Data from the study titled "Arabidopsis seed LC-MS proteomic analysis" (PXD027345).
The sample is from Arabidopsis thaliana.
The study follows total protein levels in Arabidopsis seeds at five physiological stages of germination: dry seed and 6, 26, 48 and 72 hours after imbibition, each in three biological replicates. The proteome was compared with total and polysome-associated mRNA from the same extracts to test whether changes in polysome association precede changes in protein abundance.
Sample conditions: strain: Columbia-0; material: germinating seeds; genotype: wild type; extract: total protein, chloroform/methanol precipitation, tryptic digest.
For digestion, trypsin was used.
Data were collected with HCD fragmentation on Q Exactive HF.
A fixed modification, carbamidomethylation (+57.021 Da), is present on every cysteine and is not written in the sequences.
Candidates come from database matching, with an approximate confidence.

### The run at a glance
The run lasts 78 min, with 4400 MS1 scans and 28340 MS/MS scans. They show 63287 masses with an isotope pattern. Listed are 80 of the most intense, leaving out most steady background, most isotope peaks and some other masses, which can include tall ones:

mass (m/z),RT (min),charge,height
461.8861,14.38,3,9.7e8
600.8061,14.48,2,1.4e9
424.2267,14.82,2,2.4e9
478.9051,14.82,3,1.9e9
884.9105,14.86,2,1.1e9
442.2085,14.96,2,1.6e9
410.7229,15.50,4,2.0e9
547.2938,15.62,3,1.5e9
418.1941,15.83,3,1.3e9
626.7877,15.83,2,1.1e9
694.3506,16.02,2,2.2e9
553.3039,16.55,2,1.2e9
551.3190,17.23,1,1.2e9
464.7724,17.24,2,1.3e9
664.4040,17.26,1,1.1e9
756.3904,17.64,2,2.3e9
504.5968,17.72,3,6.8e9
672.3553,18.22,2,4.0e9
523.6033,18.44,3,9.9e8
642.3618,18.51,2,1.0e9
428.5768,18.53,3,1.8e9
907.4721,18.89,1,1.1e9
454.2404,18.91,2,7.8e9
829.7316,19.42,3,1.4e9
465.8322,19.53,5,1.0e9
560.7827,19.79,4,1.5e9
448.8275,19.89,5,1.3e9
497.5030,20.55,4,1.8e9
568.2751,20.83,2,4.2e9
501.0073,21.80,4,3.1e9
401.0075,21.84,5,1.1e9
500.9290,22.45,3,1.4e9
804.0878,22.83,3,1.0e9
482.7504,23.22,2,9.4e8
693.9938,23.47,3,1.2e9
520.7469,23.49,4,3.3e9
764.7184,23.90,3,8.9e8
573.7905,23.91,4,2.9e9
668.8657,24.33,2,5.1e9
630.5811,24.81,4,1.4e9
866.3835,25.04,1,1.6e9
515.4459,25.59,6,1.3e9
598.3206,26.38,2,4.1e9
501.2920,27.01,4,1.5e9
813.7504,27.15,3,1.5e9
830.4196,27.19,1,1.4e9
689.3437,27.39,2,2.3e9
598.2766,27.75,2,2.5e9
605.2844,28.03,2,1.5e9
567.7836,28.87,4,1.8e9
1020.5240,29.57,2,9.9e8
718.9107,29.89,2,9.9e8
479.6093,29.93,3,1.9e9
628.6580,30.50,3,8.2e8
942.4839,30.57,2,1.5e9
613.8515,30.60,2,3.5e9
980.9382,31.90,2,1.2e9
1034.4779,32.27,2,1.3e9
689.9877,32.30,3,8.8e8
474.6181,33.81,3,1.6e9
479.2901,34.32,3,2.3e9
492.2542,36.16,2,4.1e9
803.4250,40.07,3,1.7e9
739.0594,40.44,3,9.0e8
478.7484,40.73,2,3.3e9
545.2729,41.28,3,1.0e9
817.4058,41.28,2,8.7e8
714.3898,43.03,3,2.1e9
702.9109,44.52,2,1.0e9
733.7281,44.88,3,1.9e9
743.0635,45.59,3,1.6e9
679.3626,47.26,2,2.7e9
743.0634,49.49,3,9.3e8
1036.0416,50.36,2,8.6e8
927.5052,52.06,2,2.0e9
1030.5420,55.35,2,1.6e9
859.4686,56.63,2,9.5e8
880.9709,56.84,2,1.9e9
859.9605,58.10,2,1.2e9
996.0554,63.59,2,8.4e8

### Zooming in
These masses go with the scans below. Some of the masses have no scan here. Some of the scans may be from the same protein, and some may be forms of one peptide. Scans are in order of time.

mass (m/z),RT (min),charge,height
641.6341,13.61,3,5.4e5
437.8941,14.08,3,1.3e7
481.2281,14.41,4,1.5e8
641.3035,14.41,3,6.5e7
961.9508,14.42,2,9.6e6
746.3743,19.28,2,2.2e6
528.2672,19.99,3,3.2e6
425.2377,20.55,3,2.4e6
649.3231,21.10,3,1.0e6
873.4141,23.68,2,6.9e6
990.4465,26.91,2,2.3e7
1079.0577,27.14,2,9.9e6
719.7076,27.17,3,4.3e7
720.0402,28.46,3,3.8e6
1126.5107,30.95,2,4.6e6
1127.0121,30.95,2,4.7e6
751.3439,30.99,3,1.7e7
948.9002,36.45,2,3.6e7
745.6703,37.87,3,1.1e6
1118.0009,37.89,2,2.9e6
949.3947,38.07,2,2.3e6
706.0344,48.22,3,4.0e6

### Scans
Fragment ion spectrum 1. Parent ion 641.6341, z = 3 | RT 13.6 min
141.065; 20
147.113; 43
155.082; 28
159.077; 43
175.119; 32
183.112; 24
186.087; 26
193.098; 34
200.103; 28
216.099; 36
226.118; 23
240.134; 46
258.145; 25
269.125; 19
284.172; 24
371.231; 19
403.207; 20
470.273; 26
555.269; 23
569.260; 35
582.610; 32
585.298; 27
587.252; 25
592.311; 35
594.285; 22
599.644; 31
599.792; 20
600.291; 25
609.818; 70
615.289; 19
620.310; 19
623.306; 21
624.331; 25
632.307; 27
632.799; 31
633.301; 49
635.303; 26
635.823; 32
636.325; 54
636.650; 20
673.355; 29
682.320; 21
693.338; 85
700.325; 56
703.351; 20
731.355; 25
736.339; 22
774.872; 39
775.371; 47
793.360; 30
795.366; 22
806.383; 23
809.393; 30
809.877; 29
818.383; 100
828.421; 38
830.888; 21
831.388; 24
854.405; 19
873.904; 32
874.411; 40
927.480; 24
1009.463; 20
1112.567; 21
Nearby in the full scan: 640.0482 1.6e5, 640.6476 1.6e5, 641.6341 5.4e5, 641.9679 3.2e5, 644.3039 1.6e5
Interpretation: ASQSYDSAGQVKDDVSHK selected as M+1
Certainty: likely
Other contenders: ASQ[+0.9840]SYDSAGQVKDDVSHK (long shot)
From: Late embryogenesis abundant protein (LEA) family protein (At3g17520, F4J573)
Fragment matches (best match): b2-H2O at 141.07; y1 at 147.11; b2 at 159.08; internal SAG at 216.10; b3-H2O at 269.13; y2 at 284.17; y4 at 470.27; y5 at 585.30; y11^2+ at 592.31; p-H2O^3+ at 635.30; y12^2+ at 635.82; y12^2+ iso1 at 636.33; y6-H2O at 682.32; y13^2+ at 693.34; y6 at 700.33; y14^2+ at 774.87; y14^2+ iso1 at 775.37; y15-NH3^2+ at 809.88; y15^2+ at 818.38; y7 at 828.42; y16-NH3^2+ at 873.90; y16-NH3^2+ iso1 at 874.41; y8 at 927.48; y10 at 1112.57

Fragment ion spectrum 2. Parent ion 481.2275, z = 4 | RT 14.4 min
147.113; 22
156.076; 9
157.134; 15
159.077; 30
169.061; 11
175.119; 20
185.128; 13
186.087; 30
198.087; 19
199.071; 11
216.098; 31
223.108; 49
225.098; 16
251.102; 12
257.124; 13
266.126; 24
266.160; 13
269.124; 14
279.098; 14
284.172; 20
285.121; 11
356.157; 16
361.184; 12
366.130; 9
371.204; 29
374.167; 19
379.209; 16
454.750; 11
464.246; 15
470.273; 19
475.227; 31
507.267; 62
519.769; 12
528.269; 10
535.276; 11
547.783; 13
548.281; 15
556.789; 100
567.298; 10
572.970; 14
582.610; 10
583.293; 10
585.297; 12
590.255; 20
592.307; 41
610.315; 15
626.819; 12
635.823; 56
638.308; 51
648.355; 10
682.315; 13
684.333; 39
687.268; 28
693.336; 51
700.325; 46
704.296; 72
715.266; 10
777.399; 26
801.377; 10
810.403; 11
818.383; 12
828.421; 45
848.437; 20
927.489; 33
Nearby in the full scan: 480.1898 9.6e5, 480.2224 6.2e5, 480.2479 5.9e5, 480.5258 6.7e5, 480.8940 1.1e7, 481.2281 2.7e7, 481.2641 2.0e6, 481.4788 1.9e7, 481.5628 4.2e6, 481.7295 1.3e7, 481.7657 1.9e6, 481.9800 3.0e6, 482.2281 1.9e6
Interpretation: ASQSYDSAGQVKDDVSHK
Certainty: near certain
Other contenders: n/a
From: Late embryogenesis abundant protein (LEA) family protein (At3g17520, F4J573)
Fragment matches: y1 at 147.11; b2 at 159.08; internal GQ at 186.09; internal SQ-H2O at 198.09; internal SQ at 216.10; internal SY-CO at 223.11; internal SH at 225.10; internal SY at 251.10; internal AGQ at 257.12; y2-H2O at 266.16; b3-H2O at 269.12; internal YD at 279.10; y2 at 284.17; b4-H2O at 356.16; internal SYD at 366.13; y3 at 371.20; b4 at 374.17; y8^2+ at 464.25; y4 at 470.27; y9-NH3^2+ at 519.77; y10-H2O^2+ at 547.78; y10-NH3^2+ at 548.28; y10^2+ at 556.79; y5 at 585.30; y11^2+ at 592.31; y12-H2O^2+ at 626.82; y12^2+ at 635.82; y6-H2O at 682.32; y13-H2O^2+ at 684.33; y13^2+ at 693.34; y6 at 700.33; y7-H2O at 810.40; y15^2+ at 818.38; y7 at 828.42; y8 at 927.49

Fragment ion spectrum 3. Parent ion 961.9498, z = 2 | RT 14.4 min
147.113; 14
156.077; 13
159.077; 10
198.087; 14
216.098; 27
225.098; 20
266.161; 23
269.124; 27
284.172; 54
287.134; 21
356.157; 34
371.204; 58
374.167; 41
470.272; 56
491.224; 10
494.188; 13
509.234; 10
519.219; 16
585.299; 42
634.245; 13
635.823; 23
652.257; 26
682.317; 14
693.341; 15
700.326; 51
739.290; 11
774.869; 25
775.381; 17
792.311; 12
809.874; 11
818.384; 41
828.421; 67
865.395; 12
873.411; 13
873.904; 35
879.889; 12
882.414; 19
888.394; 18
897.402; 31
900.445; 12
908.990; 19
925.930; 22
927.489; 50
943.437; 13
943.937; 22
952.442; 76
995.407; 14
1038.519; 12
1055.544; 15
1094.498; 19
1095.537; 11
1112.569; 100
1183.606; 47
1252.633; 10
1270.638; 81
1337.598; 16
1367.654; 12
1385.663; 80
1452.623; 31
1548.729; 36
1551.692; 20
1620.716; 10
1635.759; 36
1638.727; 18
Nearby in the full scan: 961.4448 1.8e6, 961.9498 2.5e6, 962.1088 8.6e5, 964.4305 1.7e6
Interpretation: ASQSYDSAGQVKDDVSHK selected as M+1
Certainty: near certain
Other contenders: n/a
From: Late embryogenesis abundant protein (LEA) family protein (At3g17520, F4J573)
Fragment matches: y1 at 147.11; b2 at 159.08; internal SQ-H2O at 198.09; internal SQ at 216.10; internal SH at 225.10; y2-H2O at 266.16; b3-H2O at 269.12; y2 at 284.17; b3 at 287.13; b4-H2O at 356.16; y3 at 371.20; b4 at 374.17; y4 at 470.27; internal QSYD at 494.19; b5-H2O at 519.22; y5 at 585.30; b6-H2O at 634.25; y12^2+ at 635.82; b6 at 652.26; y6-H2O at 682.32; y13^2+ at 693.34; y6 at 700.33; b7 at 739.29; y14^2+ at 774.87; b8-H2O at 792.31; y15-NH3^2+ at 809.87; y15^2+ at 818.38; y7 at 828.42; y16-H2O^2+ at 873.41; y16-NH3^2+ at 873.90; b17-NH3^2+ at 879.89; y16^2+ at 882.41; b17^2+ at 888.39; y17^2+ at 925.93; y8 at 927.49; p-H2O^2+ at 952.44; b10 at 995.41; y9-NH3 at 1038.52; y9 at 1055.54; y10-NH3 at 1095.54; y10 at 1112.57; y11 at 1183.61; y12-H2O at 1252.63; y12 at 1270.64; b13 at 1337.60; y13-H2O at 1367.65; y13 at 1385.66; b14 at 1452.62; y14 at 1548.73; b15 at 1551.69; b16-H2O at 1620.72; y15 at 1635.76; b16 at 1638.73

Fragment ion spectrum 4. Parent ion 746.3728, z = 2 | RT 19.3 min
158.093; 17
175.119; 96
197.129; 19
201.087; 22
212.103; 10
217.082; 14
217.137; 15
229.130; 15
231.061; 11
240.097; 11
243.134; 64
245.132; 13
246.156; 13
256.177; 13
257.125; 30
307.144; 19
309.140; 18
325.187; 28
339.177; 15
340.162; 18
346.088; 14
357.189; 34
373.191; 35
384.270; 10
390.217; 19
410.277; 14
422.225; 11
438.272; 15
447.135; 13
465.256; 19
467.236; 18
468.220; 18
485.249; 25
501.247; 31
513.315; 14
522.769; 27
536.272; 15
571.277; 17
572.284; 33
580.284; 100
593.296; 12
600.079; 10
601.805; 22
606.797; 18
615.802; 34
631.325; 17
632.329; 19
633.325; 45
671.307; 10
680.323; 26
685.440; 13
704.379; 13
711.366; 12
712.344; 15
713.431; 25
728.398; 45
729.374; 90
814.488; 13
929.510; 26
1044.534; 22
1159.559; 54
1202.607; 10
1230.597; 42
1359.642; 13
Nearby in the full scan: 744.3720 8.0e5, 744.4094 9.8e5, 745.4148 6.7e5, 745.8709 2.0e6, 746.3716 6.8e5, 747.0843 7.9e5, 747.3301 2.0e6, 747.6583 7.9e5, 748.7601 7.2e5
Interpretation: RVKESLTDDDAEL selected as M+1
Certainty: near certain
Other contenders: n/a
From: Late embryogenesis abundant protein (LEA) family protein (At3g17520, F4J573)
Fragment matches: y2-H2O at 243.13; b2 at 256.18; internal DDD at 346.09; b3 at 384.27; internal TDDD at 447.14; b8^2+ at 465.26; b4 at 513.32; b9^2+ at 522.77; b10-H2O^2+ at 571.28; b10^2+ at 580.28; b11-H2O^2+ at 606.80; b11^2+ at 615.80; b12^2+ at 680.32; a6 at 685.44; b6 at 713.43; b8 at 929.51; b9 at 1044.53; b10 at 1159.56; a11 at 1202.61; b11 at 1230.60; b12 at 1359.64

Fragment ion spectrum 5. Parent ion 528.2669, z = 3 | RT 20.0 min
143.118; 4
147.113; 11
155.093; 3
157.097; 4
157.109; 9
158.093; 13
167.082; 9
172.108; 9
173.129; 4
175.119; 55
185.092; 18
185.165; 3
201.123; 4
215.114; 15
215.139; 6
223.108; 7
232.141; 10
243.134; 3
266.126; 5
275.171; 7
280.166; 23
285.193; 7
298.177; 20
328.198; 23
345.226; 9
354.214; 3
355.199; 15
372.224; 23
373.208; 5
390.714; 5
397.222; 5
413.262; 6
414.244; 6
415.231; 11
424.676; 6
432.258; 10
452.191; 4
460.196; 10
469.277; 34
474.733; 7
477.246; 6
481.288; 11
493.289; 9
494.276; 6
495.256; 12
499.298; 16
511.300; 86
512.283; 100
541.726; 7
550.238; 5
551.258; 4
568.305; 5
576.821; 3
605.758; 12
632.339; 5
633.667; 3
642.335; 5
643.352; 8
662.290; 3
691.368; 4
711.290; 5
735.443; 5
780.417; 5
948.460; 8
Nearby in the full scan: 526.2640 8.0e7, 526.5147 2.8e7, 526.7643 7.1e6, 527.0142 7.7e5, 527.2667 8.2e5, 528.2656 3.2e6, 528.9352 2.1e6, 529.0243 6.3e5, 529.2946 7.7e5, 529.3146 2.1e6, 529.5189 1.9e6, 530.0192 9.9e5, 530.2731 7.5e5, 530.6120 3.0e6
Interpretation: HQADVCHAYQLLK
Certainty: very likely
Other contenders: n/a
From: Vacuolar-processing enzyme alpha-isozyme (At2g25940, P49047)
Fragment matches: y1 at 147.11; b2 at 266.13; b7^2+ at 424.68; b4 at 452.19; b8^2+ at 460.20; b9^2+ at 541.73; b5 at 551.26; b10^2+ at 605.76; b11^2+ at 662.29; b6 at 711.29; y6 at 735.44

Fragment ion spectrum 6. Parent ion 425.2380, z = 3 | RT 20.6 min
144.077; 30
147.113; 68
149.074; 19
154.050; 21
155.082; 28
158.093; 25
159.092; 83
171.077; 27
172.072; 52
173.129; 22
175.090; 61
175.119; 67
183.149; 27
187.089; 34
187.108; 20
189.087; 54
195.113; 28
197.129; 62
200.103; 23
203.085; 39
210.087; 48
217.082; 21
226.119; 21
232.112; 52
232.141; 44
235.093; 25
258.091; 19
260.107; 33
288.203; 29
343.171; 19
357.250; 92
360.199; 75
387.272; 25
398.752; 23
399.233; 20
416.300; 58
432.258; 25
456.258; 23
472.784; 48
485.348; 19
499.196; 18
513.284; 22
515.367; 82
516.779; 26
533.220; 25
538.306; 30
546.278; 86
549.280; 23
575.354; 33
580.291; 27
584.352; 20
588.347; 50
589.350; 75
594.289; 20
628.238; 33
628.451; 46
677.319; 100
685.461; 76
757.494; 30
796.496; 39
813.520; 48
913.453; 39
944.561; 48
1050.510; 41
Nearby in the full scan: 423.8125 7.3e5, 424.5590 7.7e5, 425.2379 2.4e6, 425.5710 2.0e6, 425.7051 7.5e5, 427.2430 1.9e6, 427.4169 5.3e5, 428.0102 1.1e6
Interpretation: QLDCELVIRK
Certainty: toss-up
Other contenders: QLDCEIVIRK (toss-up)
From: Biotin carboxyl carrier protein of acetyl-CoA carboxylase 1, chloroplastic (BCCP1, Q42533) (or a close relative)
Fragment matches (best match): y1 at 147.11; y3 at 416.30; b4-H2O at 499.20; y4 at 515.37; y8^2+ at 516.78; b5-H2O at 628.24; y5 at 628.45; y6 at 757.49
Probably mixed in: GAAMMQSLKPIK (3+, m/z 425.57): b3 at 200.10; y3 at 357.25; y4 at 485.35; y6 at 685.46; y7 at 813.52; y8 at 944.56

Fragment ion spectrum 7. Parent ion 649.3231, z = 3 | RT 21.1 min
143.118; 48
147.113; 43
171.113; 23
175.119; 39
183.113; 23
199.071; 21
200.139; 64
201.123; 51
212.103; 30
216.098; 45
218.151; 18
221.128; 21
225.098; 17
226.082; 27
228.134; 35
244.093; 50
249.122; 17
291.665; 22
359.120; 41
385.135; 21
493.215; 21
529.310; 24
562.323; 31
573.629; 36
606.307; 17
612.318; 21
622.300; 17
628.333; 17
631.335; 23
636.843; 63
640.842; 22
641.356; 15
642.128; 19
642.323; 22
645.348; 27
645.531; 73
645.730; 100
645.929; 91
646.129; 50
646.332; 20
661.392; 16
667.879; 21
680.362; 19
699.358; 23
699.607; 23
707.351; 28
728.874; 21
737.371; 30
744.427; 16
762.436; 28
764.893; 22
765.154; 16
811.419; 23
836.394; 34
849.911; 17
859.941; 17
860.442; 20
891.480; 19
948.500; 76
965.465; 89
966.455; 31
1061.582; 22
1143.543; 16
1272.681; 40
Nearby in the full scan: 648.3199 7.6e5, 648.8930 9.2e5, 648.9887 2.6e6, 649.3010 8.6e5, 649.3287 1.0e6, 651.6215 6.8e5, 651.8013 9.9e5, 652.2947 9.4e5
Interpretation: NEDINSPNLGETVSEKAK selected as M+1
Certainty: near certain
Other contenders: n/a
From: Late embryogenesis abundant protein (LEA) family protein (At3g17520, F4J573)
Fragment matches: y1 at 147.11; y2-H2O at 200.14; y2-NH3 at 201.12; a2 at 216.10; y2 at 218.15; b2-H2O at 226.08; b2 at 244.09; b3 at 359.12; y5 at 562.32; y12-NH3^2+ at 628.33; y12^2+ at 636.84; y6 at 661.39; y13^2+ at 680.36; y14-NH3^2+ at 728.87; y7-H2O at 744.43; y7 at 762.44; y8 at 891.48; y9 at 948.50; y10 at 1061.58; y12 at 1272.68

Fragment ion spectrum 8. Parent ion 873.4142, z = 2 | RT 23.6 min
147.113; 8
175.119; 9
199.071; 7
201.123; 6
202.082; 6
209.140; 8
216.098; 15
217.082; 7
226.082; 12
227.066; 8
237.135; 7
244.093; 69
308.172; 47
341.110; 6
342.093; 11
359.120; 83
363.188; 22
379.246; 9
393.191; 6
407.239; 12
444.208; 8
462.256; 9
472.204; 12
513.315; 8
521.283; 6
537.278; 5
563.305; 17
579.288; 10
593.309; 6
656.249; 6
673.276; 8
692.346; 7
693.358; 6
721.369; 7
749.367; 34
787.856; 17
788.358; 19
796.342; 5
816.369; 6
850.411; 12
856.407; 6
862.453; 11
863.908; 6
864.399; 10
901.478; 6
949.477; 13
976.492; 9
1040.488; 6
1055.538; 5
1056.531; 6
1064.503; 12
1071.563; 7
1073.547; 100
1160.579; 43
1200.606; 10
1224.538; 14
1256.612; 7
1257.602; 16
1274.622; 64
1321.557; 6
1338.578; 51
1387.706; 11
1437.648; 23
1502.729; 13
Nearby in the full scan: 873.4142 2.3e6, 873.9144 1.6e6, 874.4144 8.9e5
Interpretation: NEDINSPNLGETVSEK
Certainty: near certain
Other contenders: n/a
From: Late embryogenesis abundant protein (LEA) family protein (At3g17520, F4J573)
Fragment matches: y1 at 147.11; internal SE-H2O at 199.07; internal TV at 201.12; internal NS at 202.08; a2 at 216.10; internal SE at 217.08; b2-H2O at 226.08; b2-NH3 at 227.07; b2 at 244.09; b3-H2O at 341.11; b3-NH3 at 342.09; b3 at 359.12; y3 at 363.19; a4 at 444.21; y4 at 462.26; b4 at 472.20; y10^2+ at 537.28; y5 at 563.31; b6-NH3 at 656.25; b6 at 673.28; y6 at 692.35; y7 at 749.37; y8 at 862.45; p-H2O^2+ at 864.40; y9 at 976.49; y10-H2O at 1055.54; y10 at 1073.55; y11 at 1160.58; y12-H2O at 1256.61; y12-NH3 at 1257.60; y12 at 1274.62; y13 at 1387.71; y14 at 1502.73

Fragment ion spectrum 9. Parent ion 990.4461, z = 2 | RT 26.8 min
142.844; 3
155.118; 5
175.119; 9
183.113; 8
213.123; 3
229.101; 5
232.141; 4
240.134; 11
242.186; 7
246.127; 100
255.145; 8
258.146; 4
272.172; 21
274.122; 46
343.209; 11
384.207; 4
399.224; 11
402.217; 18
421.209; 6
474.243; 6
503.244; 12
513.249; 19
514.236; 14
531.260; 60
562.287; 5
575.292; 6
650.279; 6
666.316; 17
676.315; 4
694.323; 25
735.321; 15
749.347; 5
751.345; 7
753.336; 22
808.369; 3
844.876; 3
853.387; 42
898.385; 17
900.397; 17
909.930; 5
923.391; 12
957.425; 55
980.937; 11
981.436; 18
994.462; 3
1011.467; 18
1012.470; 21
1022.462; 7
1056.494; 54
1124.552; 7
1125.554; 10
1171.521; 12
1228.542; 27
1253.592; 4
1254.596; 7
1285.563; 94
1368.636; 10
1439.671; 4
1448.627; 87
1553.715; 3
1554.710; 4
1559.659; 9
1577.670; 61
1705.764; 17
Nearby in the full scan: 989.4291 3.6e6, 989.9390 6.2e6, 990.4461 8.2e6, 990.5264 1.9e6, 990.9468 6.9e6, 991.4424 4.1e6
Interpretation: unknown
Some peaks fit a peptide that may have been co-isolated: CLKEYGGDVGFSYCAPR (2+, m/z 989.94): y1 at 175.12; y2 at 272.17; b2 at 274.12; y3 at 343.21; b3 at 402.22; b4 at 531.26; b5 at 694.32; b6 at 751.35; y6 at 753.34; b7 at 808.37; b8 at 923.39; y8 at 957.43; b9 at 1022.46; y9 at 1056.49; y10 at 1171.52; y11 at 1228.54; y12 at 1285.56; y13 at 1448.63; y14 at 1577.67; y15 at 1705.76

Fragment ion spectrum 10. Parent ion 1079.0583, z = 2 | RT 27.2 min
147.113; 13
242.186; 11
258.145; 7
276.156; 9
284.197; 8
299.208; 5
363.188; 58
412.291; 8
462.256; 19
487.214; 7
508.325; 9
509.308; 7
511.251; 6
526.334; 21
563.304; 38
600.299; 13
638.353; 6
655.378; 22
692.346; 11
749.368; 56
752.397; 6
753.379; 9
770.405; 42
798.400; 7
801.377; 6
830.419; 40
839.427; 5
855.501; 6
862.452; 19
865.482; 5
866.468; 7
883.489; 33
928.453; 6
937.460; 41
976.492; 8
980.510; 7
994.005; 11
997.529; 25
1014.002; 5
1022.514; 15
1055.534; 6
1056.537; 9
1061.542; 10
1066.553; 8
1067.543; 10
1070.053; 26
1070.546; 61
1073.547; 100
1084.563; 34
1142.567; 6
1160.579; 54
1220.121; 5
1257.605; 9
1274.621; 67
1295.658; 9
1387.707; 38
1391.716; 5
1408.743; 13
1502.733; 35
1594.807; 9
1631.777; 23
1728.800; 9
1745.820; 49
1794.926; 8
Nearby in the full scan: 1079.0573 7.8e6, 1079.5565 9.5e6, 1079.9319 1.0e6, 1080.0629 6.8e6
Against scan 8, the neutral mass is about 411.29 Da heavier. Recurring here: that scan's y7, y8, y9, y10, y11, y12, y13 and y14. Moved by the same mass: that scan's b2 to 655.38 (b6 here), b3 to 770.41 (b7 here), b4 to 883.49 (b8 here), b6 to 1084.56 (b10 here).
Interpretation: IGIKNEDINSPNLGETVSEK
Certainty: near certain
Other contenders: n/a
From: Late embryogenesis abundant protein (LEA) family protein (At3g17520, F4J573)
Fragment matches: y1 at 147.11; internal IK at 242.19; y2-H2O at 258.15; y2 at 276.16; b3 at 284.20; internal GIK at 299.21; y3 at 363.19; b4 at 412.29; y4 at 462.26; internal KNED at 487.21; b5-H2O at 508.33; b5-NH3 at 509.31; internal PNLGE at 511.25; b5 at 526.33; y5 at 563.30; b6-NH3 at 638.35; b6 at 655.38; y6 at 692.35; y7 at 749.37; b7-H2O at 752.40; b7-NH3 at 753.38; b7 at 770.41; b16-H2O^2+ at 839.43; y8 at 862.45; b8-H2O at 865.48; b8-NH3 at 866.47; b8 at 883.49; y17-H2O^2+ at 928.45; y17^2+ at 937.46; y9 at 976.49; b9-NH3 at 980.51; y18^2+ at 994.01; b9 at 997.53; y19-NH3^2+ at 1014.00; y19^2+ at 1022.51; y10-H2O at 1055.53; b10-H2O at 1066.55; b10-NH3 at 1067.54; p-H2O^2+ at 1070.05; p-NH3^2+ at 1070.55; y10 at 1073.55; b10 at 1084.56; y11-H2O at 1142.57; y11 at 1160.58; y12-NH3 at 1257.61; y12 at 1274.62; b12 at 1295.66; y13 at 1387.71; b13-NH3 at 1391.72; b13 at 1408.74; y14 at 1502.73; b15 at 1594.81; y15 at 1631.78; y16-NH3 at 1728.80; y16 at 1745.82; b17 at 1794.93

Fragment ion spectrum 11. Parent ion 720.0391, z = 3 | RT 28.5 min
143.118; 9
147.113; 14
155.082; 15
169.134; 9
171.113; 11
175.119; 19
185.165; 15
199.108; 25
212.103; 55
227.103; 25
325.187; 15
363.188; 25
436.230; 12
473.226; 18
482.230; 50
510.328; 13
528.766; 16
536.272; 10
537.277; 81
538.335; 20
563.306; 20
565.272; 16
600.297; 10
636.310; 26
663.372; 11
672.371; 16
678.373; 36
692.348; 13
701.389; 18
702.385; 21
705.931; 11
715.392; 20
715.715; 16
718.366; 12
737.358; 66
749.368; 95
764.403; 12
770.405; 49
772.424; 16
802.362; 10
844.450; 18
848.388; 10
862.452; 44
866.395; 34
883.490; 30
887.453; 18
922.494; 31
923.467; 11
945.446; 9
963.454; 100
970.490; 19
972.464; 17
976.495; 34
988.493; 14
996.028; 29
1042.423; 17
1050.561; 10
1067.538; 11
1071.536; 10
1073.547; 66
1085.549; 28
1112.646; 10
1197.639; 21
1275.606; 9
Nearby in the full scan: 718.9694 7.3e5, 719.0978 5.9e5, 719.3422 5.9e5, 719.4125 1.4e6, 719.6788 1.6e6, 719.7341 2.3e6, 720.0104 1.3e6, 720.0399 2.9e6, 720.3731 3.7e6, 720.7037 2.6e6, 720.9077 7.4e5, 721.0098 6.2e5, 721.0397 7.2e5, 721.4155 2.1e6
Compared with scan 10, the neutral mass is about 0.99 Da heavier. Recurring here: scan 10's y1, y3, y5, y6, y7, y8, y9 and y10. Moved by the same mass: scan 10's b10 to 1085.55, y12 to 1275.61.
Interpretation: IGIKNEDIN[+0.9840]SPNLGETVSEK
Certainty: very likely
Other contenders: n/a
From: Late embryogenesis abundant protein (LEA) family protein (At3g17520, F4J573)
Fragment matches: a2 at 143.12; y1 at 147.11; b2 at 171.11; internal PNL at 325.19; y3 at 363.19; y10-NH3^2+ at 528.77; y10^2+ at 537.28; y5 at 563.31; y6 at 692.35; y7 at 749.37; b7 at 770.41; y8-H2O at 844.45; y8 at 862.45; b8 at 883.49; y9 at 976.50; b10-H2O at 1067.54; y10 at 1073.55; b10 at 1085.55; y12 at 1275.61

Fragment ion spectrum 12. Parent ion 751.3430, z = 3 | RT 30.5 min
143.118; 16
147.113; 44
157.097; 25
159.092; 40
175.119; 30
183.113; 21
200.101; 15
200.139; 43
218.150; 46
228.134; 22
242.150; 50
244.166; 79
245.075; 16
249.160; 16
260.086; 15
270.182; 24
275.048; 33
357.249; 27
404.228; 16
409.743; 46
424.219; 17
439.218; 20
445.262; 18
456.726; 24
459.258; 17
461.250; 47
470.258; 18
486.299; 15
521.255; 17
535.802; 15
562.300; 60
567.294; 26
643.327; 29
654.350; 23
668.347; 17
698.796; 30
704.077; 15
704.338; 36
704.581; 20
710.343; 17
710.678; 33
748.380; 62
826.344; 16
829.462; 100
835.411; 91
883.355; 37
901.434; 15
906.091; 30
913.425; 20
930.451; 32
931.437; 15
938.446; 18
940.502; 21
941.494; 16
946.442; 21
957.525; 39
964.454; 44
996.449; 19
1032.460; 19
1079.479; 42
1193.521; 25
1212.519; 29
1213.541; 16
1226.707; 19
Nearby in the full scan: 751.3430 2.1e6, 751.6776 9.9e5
Interpretation: QVKDSLSGDENDESWTGWAK
Certainty: near certain
Other contenders: n/a
From: Late embryogenesis abundant protein (LEA) family protein (At3g17520, F4J573)
Fragment matches: y1 at 147.11; imm. W at 159.09; a2 at 200.14; y2 at 218.15; b2 at 228.13; internal SGD at 260.09; y3 at 404.23; b9-H2O^2+ at 456.73; y4 at 461.25; y5 at 562.30; b6-NH3 at 654.35; y6 at 748.38; y7 at 835.41; b9-NH3 at 913.43; b9 at 930.45; y8-H2O at 946.44; y8 at 964.45; y9 at 1079.48; y10 at 1193.52

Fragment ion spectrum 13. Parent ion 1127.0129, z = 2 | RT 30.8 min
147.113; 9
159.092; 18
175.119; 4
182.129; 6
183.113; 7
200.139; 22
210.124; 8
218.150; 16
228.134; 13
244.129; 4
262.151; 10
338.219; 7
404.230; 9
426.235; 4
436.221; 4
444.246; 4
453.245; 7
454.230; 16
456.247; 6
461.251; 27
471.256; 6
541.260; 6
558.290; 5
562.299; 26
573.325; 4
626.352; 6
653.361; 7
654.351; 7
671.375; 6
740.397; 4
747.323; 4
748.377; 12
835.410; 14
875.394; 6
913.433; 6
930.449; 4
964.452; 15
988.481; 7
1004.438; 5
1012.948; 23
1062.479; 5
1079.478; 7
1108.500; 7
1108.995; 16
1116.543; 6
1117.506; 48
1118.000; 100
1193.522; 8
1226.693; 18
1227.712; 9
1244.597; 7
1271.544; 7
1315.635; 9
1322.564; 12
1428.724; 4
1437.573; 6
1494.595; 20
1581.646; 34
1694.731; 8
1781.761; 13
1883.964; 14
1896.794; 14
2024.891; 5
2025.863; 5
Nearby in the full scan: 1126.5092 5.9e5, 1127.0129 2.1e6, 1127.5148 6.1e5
Interpretation: QVKDSLSGDENDESWTGWAK selected as M+1
Certainty: near certain
Other contenders: n/a
From: Late embryogenesis abundant protein (LEA) family protein (At3g17520, F4J573)
Fragment matches: y1 at 147.11; imm. W at 159.09; a2 at 200.14; b2-H2O at 210.12; y2 at 218.15; b2 at 228.13; internal KD at 244.13; b3-H2O at 338.22; y3 at 404.23; internal KDSL at 444.25; b4-H2O at 453.25; b4-NH3 at 454.23; y4 at 461.25; b4 at 471.26; b5-NH3 at 541.26; b5 at 558.29; y5 at 562.30; b6-H2O at 653.36; b6-NH3 at 654.35; b6 at 671.38; b7-H2O at 740.40; y6 at 748.38; y7 at 835.41; b9-NH3 at 913.43; b9 at 930.45; y8 at 964.45; y18-NH3^2+ at 1004.44; y18^2+ at 1012.95; y19^2+ at 1062.48; y9 at 1079.48; p-H2O^2+ at 1117.51; p-NH3^2+ at 1118.00; y10 at 1193.52; b12-NH3 at 1271.54; y11 at 1322.56; y14 at 1581.65; y15 at 1694.73; y16 at 1781.76; y17 at 1896.79; y18 at 2024.89

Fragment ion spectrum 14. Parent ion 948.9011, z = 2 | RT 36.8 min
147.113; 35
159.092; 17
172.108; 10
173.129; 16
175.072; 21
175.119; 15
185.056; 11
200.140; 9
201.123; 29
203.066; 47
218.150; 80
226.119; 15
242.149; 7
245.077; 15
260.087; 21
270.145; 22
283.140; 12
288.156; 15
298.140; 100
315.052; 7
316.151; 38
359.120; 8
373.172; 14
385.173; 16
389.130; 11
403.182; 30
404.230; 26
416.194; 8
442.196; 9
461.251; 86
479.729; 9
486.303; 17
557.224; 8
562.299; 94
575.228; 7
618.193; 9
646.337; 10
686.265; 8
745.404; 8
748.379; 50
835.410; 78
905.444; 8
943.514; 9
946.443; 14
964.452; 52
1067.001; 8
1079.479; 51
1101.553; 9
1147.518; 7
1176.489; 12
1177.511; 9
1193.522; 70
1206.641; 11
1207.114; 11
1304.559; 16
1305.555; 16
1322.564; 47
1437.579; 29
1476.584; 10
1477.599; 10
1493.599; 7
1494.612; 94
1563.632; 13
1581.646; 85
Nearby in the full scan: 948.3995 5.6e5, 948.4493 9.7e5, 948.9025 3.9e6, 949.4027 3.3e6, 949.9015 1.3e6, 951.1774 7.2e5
Relative to scan 12, the neutral mass is about 355.22 Da lighter. Recurring here: scan 12's y3, y4, y5, y6, y7, y8, y9 and y10. Moved by the same mass: scan 12's b9 to 575.23 (b6 here).
Interpretation: DSLSGDENDESWTGWAK
Certainty: near certain
Other contenders: n/a
From: Late embryogenesis abundant protein (LEA) family protein (At3g17520, F4J573)
Fragment matches: y1 at 147.11; imm. W at 159.09; a2 at 175.07; b2-H2O at 185.06; y2-H2O at 200.14; y2-NH3 at 201.12; b2 at 203.07; y2 at 218.15; internal DE at 245.08; internal SGD at 260.09; a3 at 288.16; b3-H2O at 298.14; b3 at 316.15; internal DEN at 359.12; internal LSGD at 373.17; b4-H2O at 385.17; internal SGDE at 389.13; b4 at 403.18; y3 at 404.23; internal TGWA at 416.19; b5-H2O at 442.20; y4 at 461.25; b6-H2O at 557.22; y5 at 562.30; b6 at 575.23; b7-H2O at 686.27; y6 at 748.38; y7 at 835.41; y8-H2O at 946.44; y8 at 964.45; y9 at 1079.48; y10-NH3 at 1176.49; y10 at 1193.52; y11-H2O at 1304.56; y11-H2O iso1 at 1305.56; y11 at 1322.56; y12 at 1437.58; y13-NH3 at 1477.60; y13 at 1494.61; y14-H2O at 1563.63; y14 at 1581.65

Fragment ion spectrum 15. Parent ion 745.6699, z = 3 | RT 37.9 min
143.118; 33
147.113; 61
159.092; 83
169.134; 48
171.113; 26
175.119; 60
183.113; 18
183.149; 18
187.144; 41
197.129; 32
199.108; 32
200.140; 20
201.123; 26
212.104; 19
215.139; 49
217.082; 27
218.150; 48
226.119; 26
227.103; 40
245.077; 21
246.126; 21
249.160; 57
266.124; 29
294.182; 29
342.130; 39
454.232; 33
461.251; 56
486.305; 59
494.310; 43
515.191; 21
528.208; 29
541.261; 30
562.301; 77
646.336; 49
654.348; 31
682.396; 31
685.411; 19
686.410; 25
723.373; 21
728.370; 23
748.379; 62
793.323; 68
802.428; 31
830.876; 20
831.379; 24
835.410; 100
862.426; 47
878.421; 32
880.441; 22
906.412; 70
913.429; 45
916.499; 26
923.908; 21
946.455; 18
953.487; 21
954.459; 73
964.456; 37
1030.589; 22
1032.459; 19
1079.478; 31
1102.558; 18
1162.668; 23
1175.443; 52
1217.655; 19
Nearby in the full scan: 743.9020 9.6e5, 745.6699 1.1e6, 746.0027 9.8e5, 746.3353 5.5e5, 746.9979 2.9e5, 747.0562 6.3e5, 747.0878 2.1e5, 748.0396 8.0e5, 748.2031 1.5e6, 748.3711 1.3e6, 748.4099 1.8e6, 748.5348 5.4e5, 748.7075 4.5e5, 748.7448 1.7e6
Against scan 12, the neutral mass is about 17.02 Da lighter. Recurring here: scan 12's y1, y2, y4, y5, y6, y7, y8 and y9. Moved by the same mass: that scan's b9 to 913.43.
Interpretation: [-17.0265]-QVKDSLSGDENDESWTGWAK
Certainty: near certain
Other contenders: n/a
From: Late embryogenesis abundant protein (LEA) family protein (At3g17520, F4J573)
Fragment matches: y1 at 147.11; imm. W at 159.09; a2 at 183.11; y2-H2O at 200.14; y2-NH3 at 201.12; y2 at 218.15; b4 at 454.23; y4 at 461.25; b5 at 541.26; y5 at 562.30; b6 at 654.35; b7-H2O at 723.37; y6 at 748.38; y7 at 835.41; b9 at 913.43; y8 at 964.46; y9 at 1079.48

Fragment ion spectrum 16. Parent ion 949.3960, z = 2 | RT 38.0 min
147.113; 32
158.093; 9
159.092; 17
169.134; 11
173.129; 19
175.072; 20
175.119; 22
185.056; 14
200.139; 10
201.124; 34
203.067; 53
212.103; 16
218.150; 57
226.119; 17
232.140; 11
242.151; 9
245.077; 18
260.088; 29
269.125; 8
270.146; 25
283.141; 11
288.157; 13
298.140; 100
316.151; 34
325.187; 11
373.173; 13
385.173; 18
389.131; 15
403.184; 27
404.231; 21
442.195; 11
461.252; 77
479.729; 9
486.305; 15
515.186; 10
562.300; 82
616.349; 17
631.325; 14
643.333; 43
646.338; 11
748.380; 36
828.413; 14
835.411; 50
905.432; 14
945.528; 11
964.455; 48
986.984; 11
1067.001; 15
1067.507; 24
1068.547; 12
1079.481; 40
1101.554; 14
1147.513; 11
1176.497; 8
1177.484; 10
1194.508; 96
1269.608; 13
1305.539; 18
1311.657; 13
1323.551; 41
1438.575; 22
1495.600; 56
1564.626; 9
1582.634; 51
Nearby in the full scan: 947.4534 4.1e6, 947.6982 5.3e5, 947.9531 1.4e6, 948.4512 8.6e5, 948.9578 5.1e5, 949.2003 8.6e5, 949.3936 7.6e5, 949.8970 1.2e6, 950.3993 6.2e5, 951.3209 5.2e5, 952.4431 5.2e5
Against scan 14, this peptide measures about 0.99 Da heavier. The peaks in common include that scan's y2, y3, y4, y5, y6, y7, y8 and y9. Shifted by that mass: that scan's y10 to 1194.51, y11 to 1323.55, y12 to 1438.58, y13 to 1495.60, y14 to 1582.63.
Interpretation: DSLSGDEN[+0.9840]DESWTGWAK
Certainty: near certain
Other contenders: n/a
From: Late embryogenesis abundant protein (LEA) family protein (At3g17520, F4J573)
Fragment matches: y1 at 147.11; imm. W at 159.09; a2 at 175.07; b2-H2O at 185.06; y2-H2O at 200.14; y2-NH3 at 201.12; b2 at 203.07; y2 at 218.15; internal DE at 245.08; internal SGD at 260.09; a3 at 288.16; b3-H2O at 298.14; b3 at 316.15; internal LSGD at 373.17; b4-H2O at 385.17; internal SGDE at 389.13; b4 at 403.18; y3 at 404.23; b5-H2O at 442.20; y4 at 461.25; y5 at 562.30; y6 at 748.38; y7 at 835.41; y8 at 964.46; y9 at 1079.48; y10-H2O at 1176.50; y10-NH3 at 1177.48; y10 at 1194.51; y11-H2O at 1305.54; y11 at 1323.55; y12 at 1438.58; y13 at 1495.60; y14-H2O at 1564.63; y14 at 1582.63

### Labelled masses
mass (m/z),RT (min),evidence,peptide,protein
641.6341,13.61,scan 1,ASQSYDSAGQVKDDVSHK selected as M+1 (uncertain),Late embryogenesis abundant protein (LEA) family protein (F4J573)
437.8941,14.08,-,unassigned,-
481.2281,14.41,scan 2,ASQSYDSAGQVKDDVSHK,Late embryogenesis abundant protein (LEA) family protein (F4J573)
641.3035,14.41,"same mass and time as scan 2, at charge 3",ASQSYDSAGQVKDDVSHK,Late embryogenesis abundant protein (LEA) family protein (F4J573)
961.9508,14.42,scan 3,ASQSYDSAGQVKDDVSHK selected as M+1,Late embryogenesis abundant protein (LEA) family protein (F4J573)
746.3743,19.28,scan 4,RVKESLTDDDAEL selected as M+1,Late embryogenesis abundant protein (LEA) family protein (F4J573)
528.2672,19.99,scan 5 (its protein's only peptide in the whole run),HQADVCHAYQLLK,At2g25940 (rests on one peptide)
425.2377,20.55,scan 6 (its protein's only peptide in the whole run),QLDCELVIRK (I or L uncertain),BCCP1 (or a close relative) (rests on one peptide)
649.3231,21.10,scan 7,NEDINSPNLGETVSEKAK selected as M+1,Late embryogenesis abundant protein (LEA) family protein (F4J573)
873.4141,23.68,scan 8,NEDINSPNLGETVSEK,Late embryogenesis abundant protein (LEA) family protein (F4J573)
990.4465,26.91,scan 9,unassigned,-
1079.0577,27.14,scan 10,IGIKNEDINSPNLGETVSEK,Late embryogenesis abundant protein (LEA) family protein (F4J573)
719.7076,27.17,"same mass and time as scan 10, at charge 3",IGIKNEDINSPNLGETVSEK,Late embryogenesis abundant protein (LEA) family protein (F4J573)
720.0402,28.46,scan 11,IGIKNEDIN[+0.9840]SPNLGETVSEK,Late embryogenesis abundant protein (LEA) family protein (F4J573)
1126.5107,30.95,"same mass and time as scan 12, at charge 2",QVKDSLSGDENDESWTGWAK,Late embryogenesis abundant protein (LEA) family protein (F4J573)
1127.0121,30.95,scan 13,QVKDSLSGDENDESWTGWAK selected as M+1,Late embryogenesis abundant protein (LEA) family protein (F4J573)
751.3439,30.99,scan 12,QVKDSLSGDENDESWTGWAK,Late embryogenesis abundant protein (LEA) family protein (F4J573)
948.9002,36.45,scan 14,DSLSGDENDESWTGWAK,Late embryogenesis abundant protein (LEA) family protein (F4J573)
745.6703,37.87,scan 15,[-17.0265]-QVKDSLSGDENDESWTGWAK,Late embryogenesis abundant protein (LEA) family protein (F4J573)
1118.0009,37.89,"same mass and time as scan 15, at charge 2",[-17.0265]-QVKDSLSGDENDESWTGWAK,Late embryogenesis abundant protein (LEA) family protein (F4J573)
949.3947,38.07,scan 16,DSLSGDEN[+0.9840]DESWTGWAK,Late embryogenesis abundant protein (LEA) family protein (F4J573)
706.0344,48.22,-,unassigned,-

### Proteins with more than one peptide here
- Scans 1, 2, 3, 4, 7, 8, 10, 11, 12, 13, 14, 15 and 16: 7 peptides of Late embryogenesis abundant protein (LEA) family protein (At3g17520, F4J573). These scans cover residues 120-137, 140-159, 162-183 and 286-298 of its 298 residues.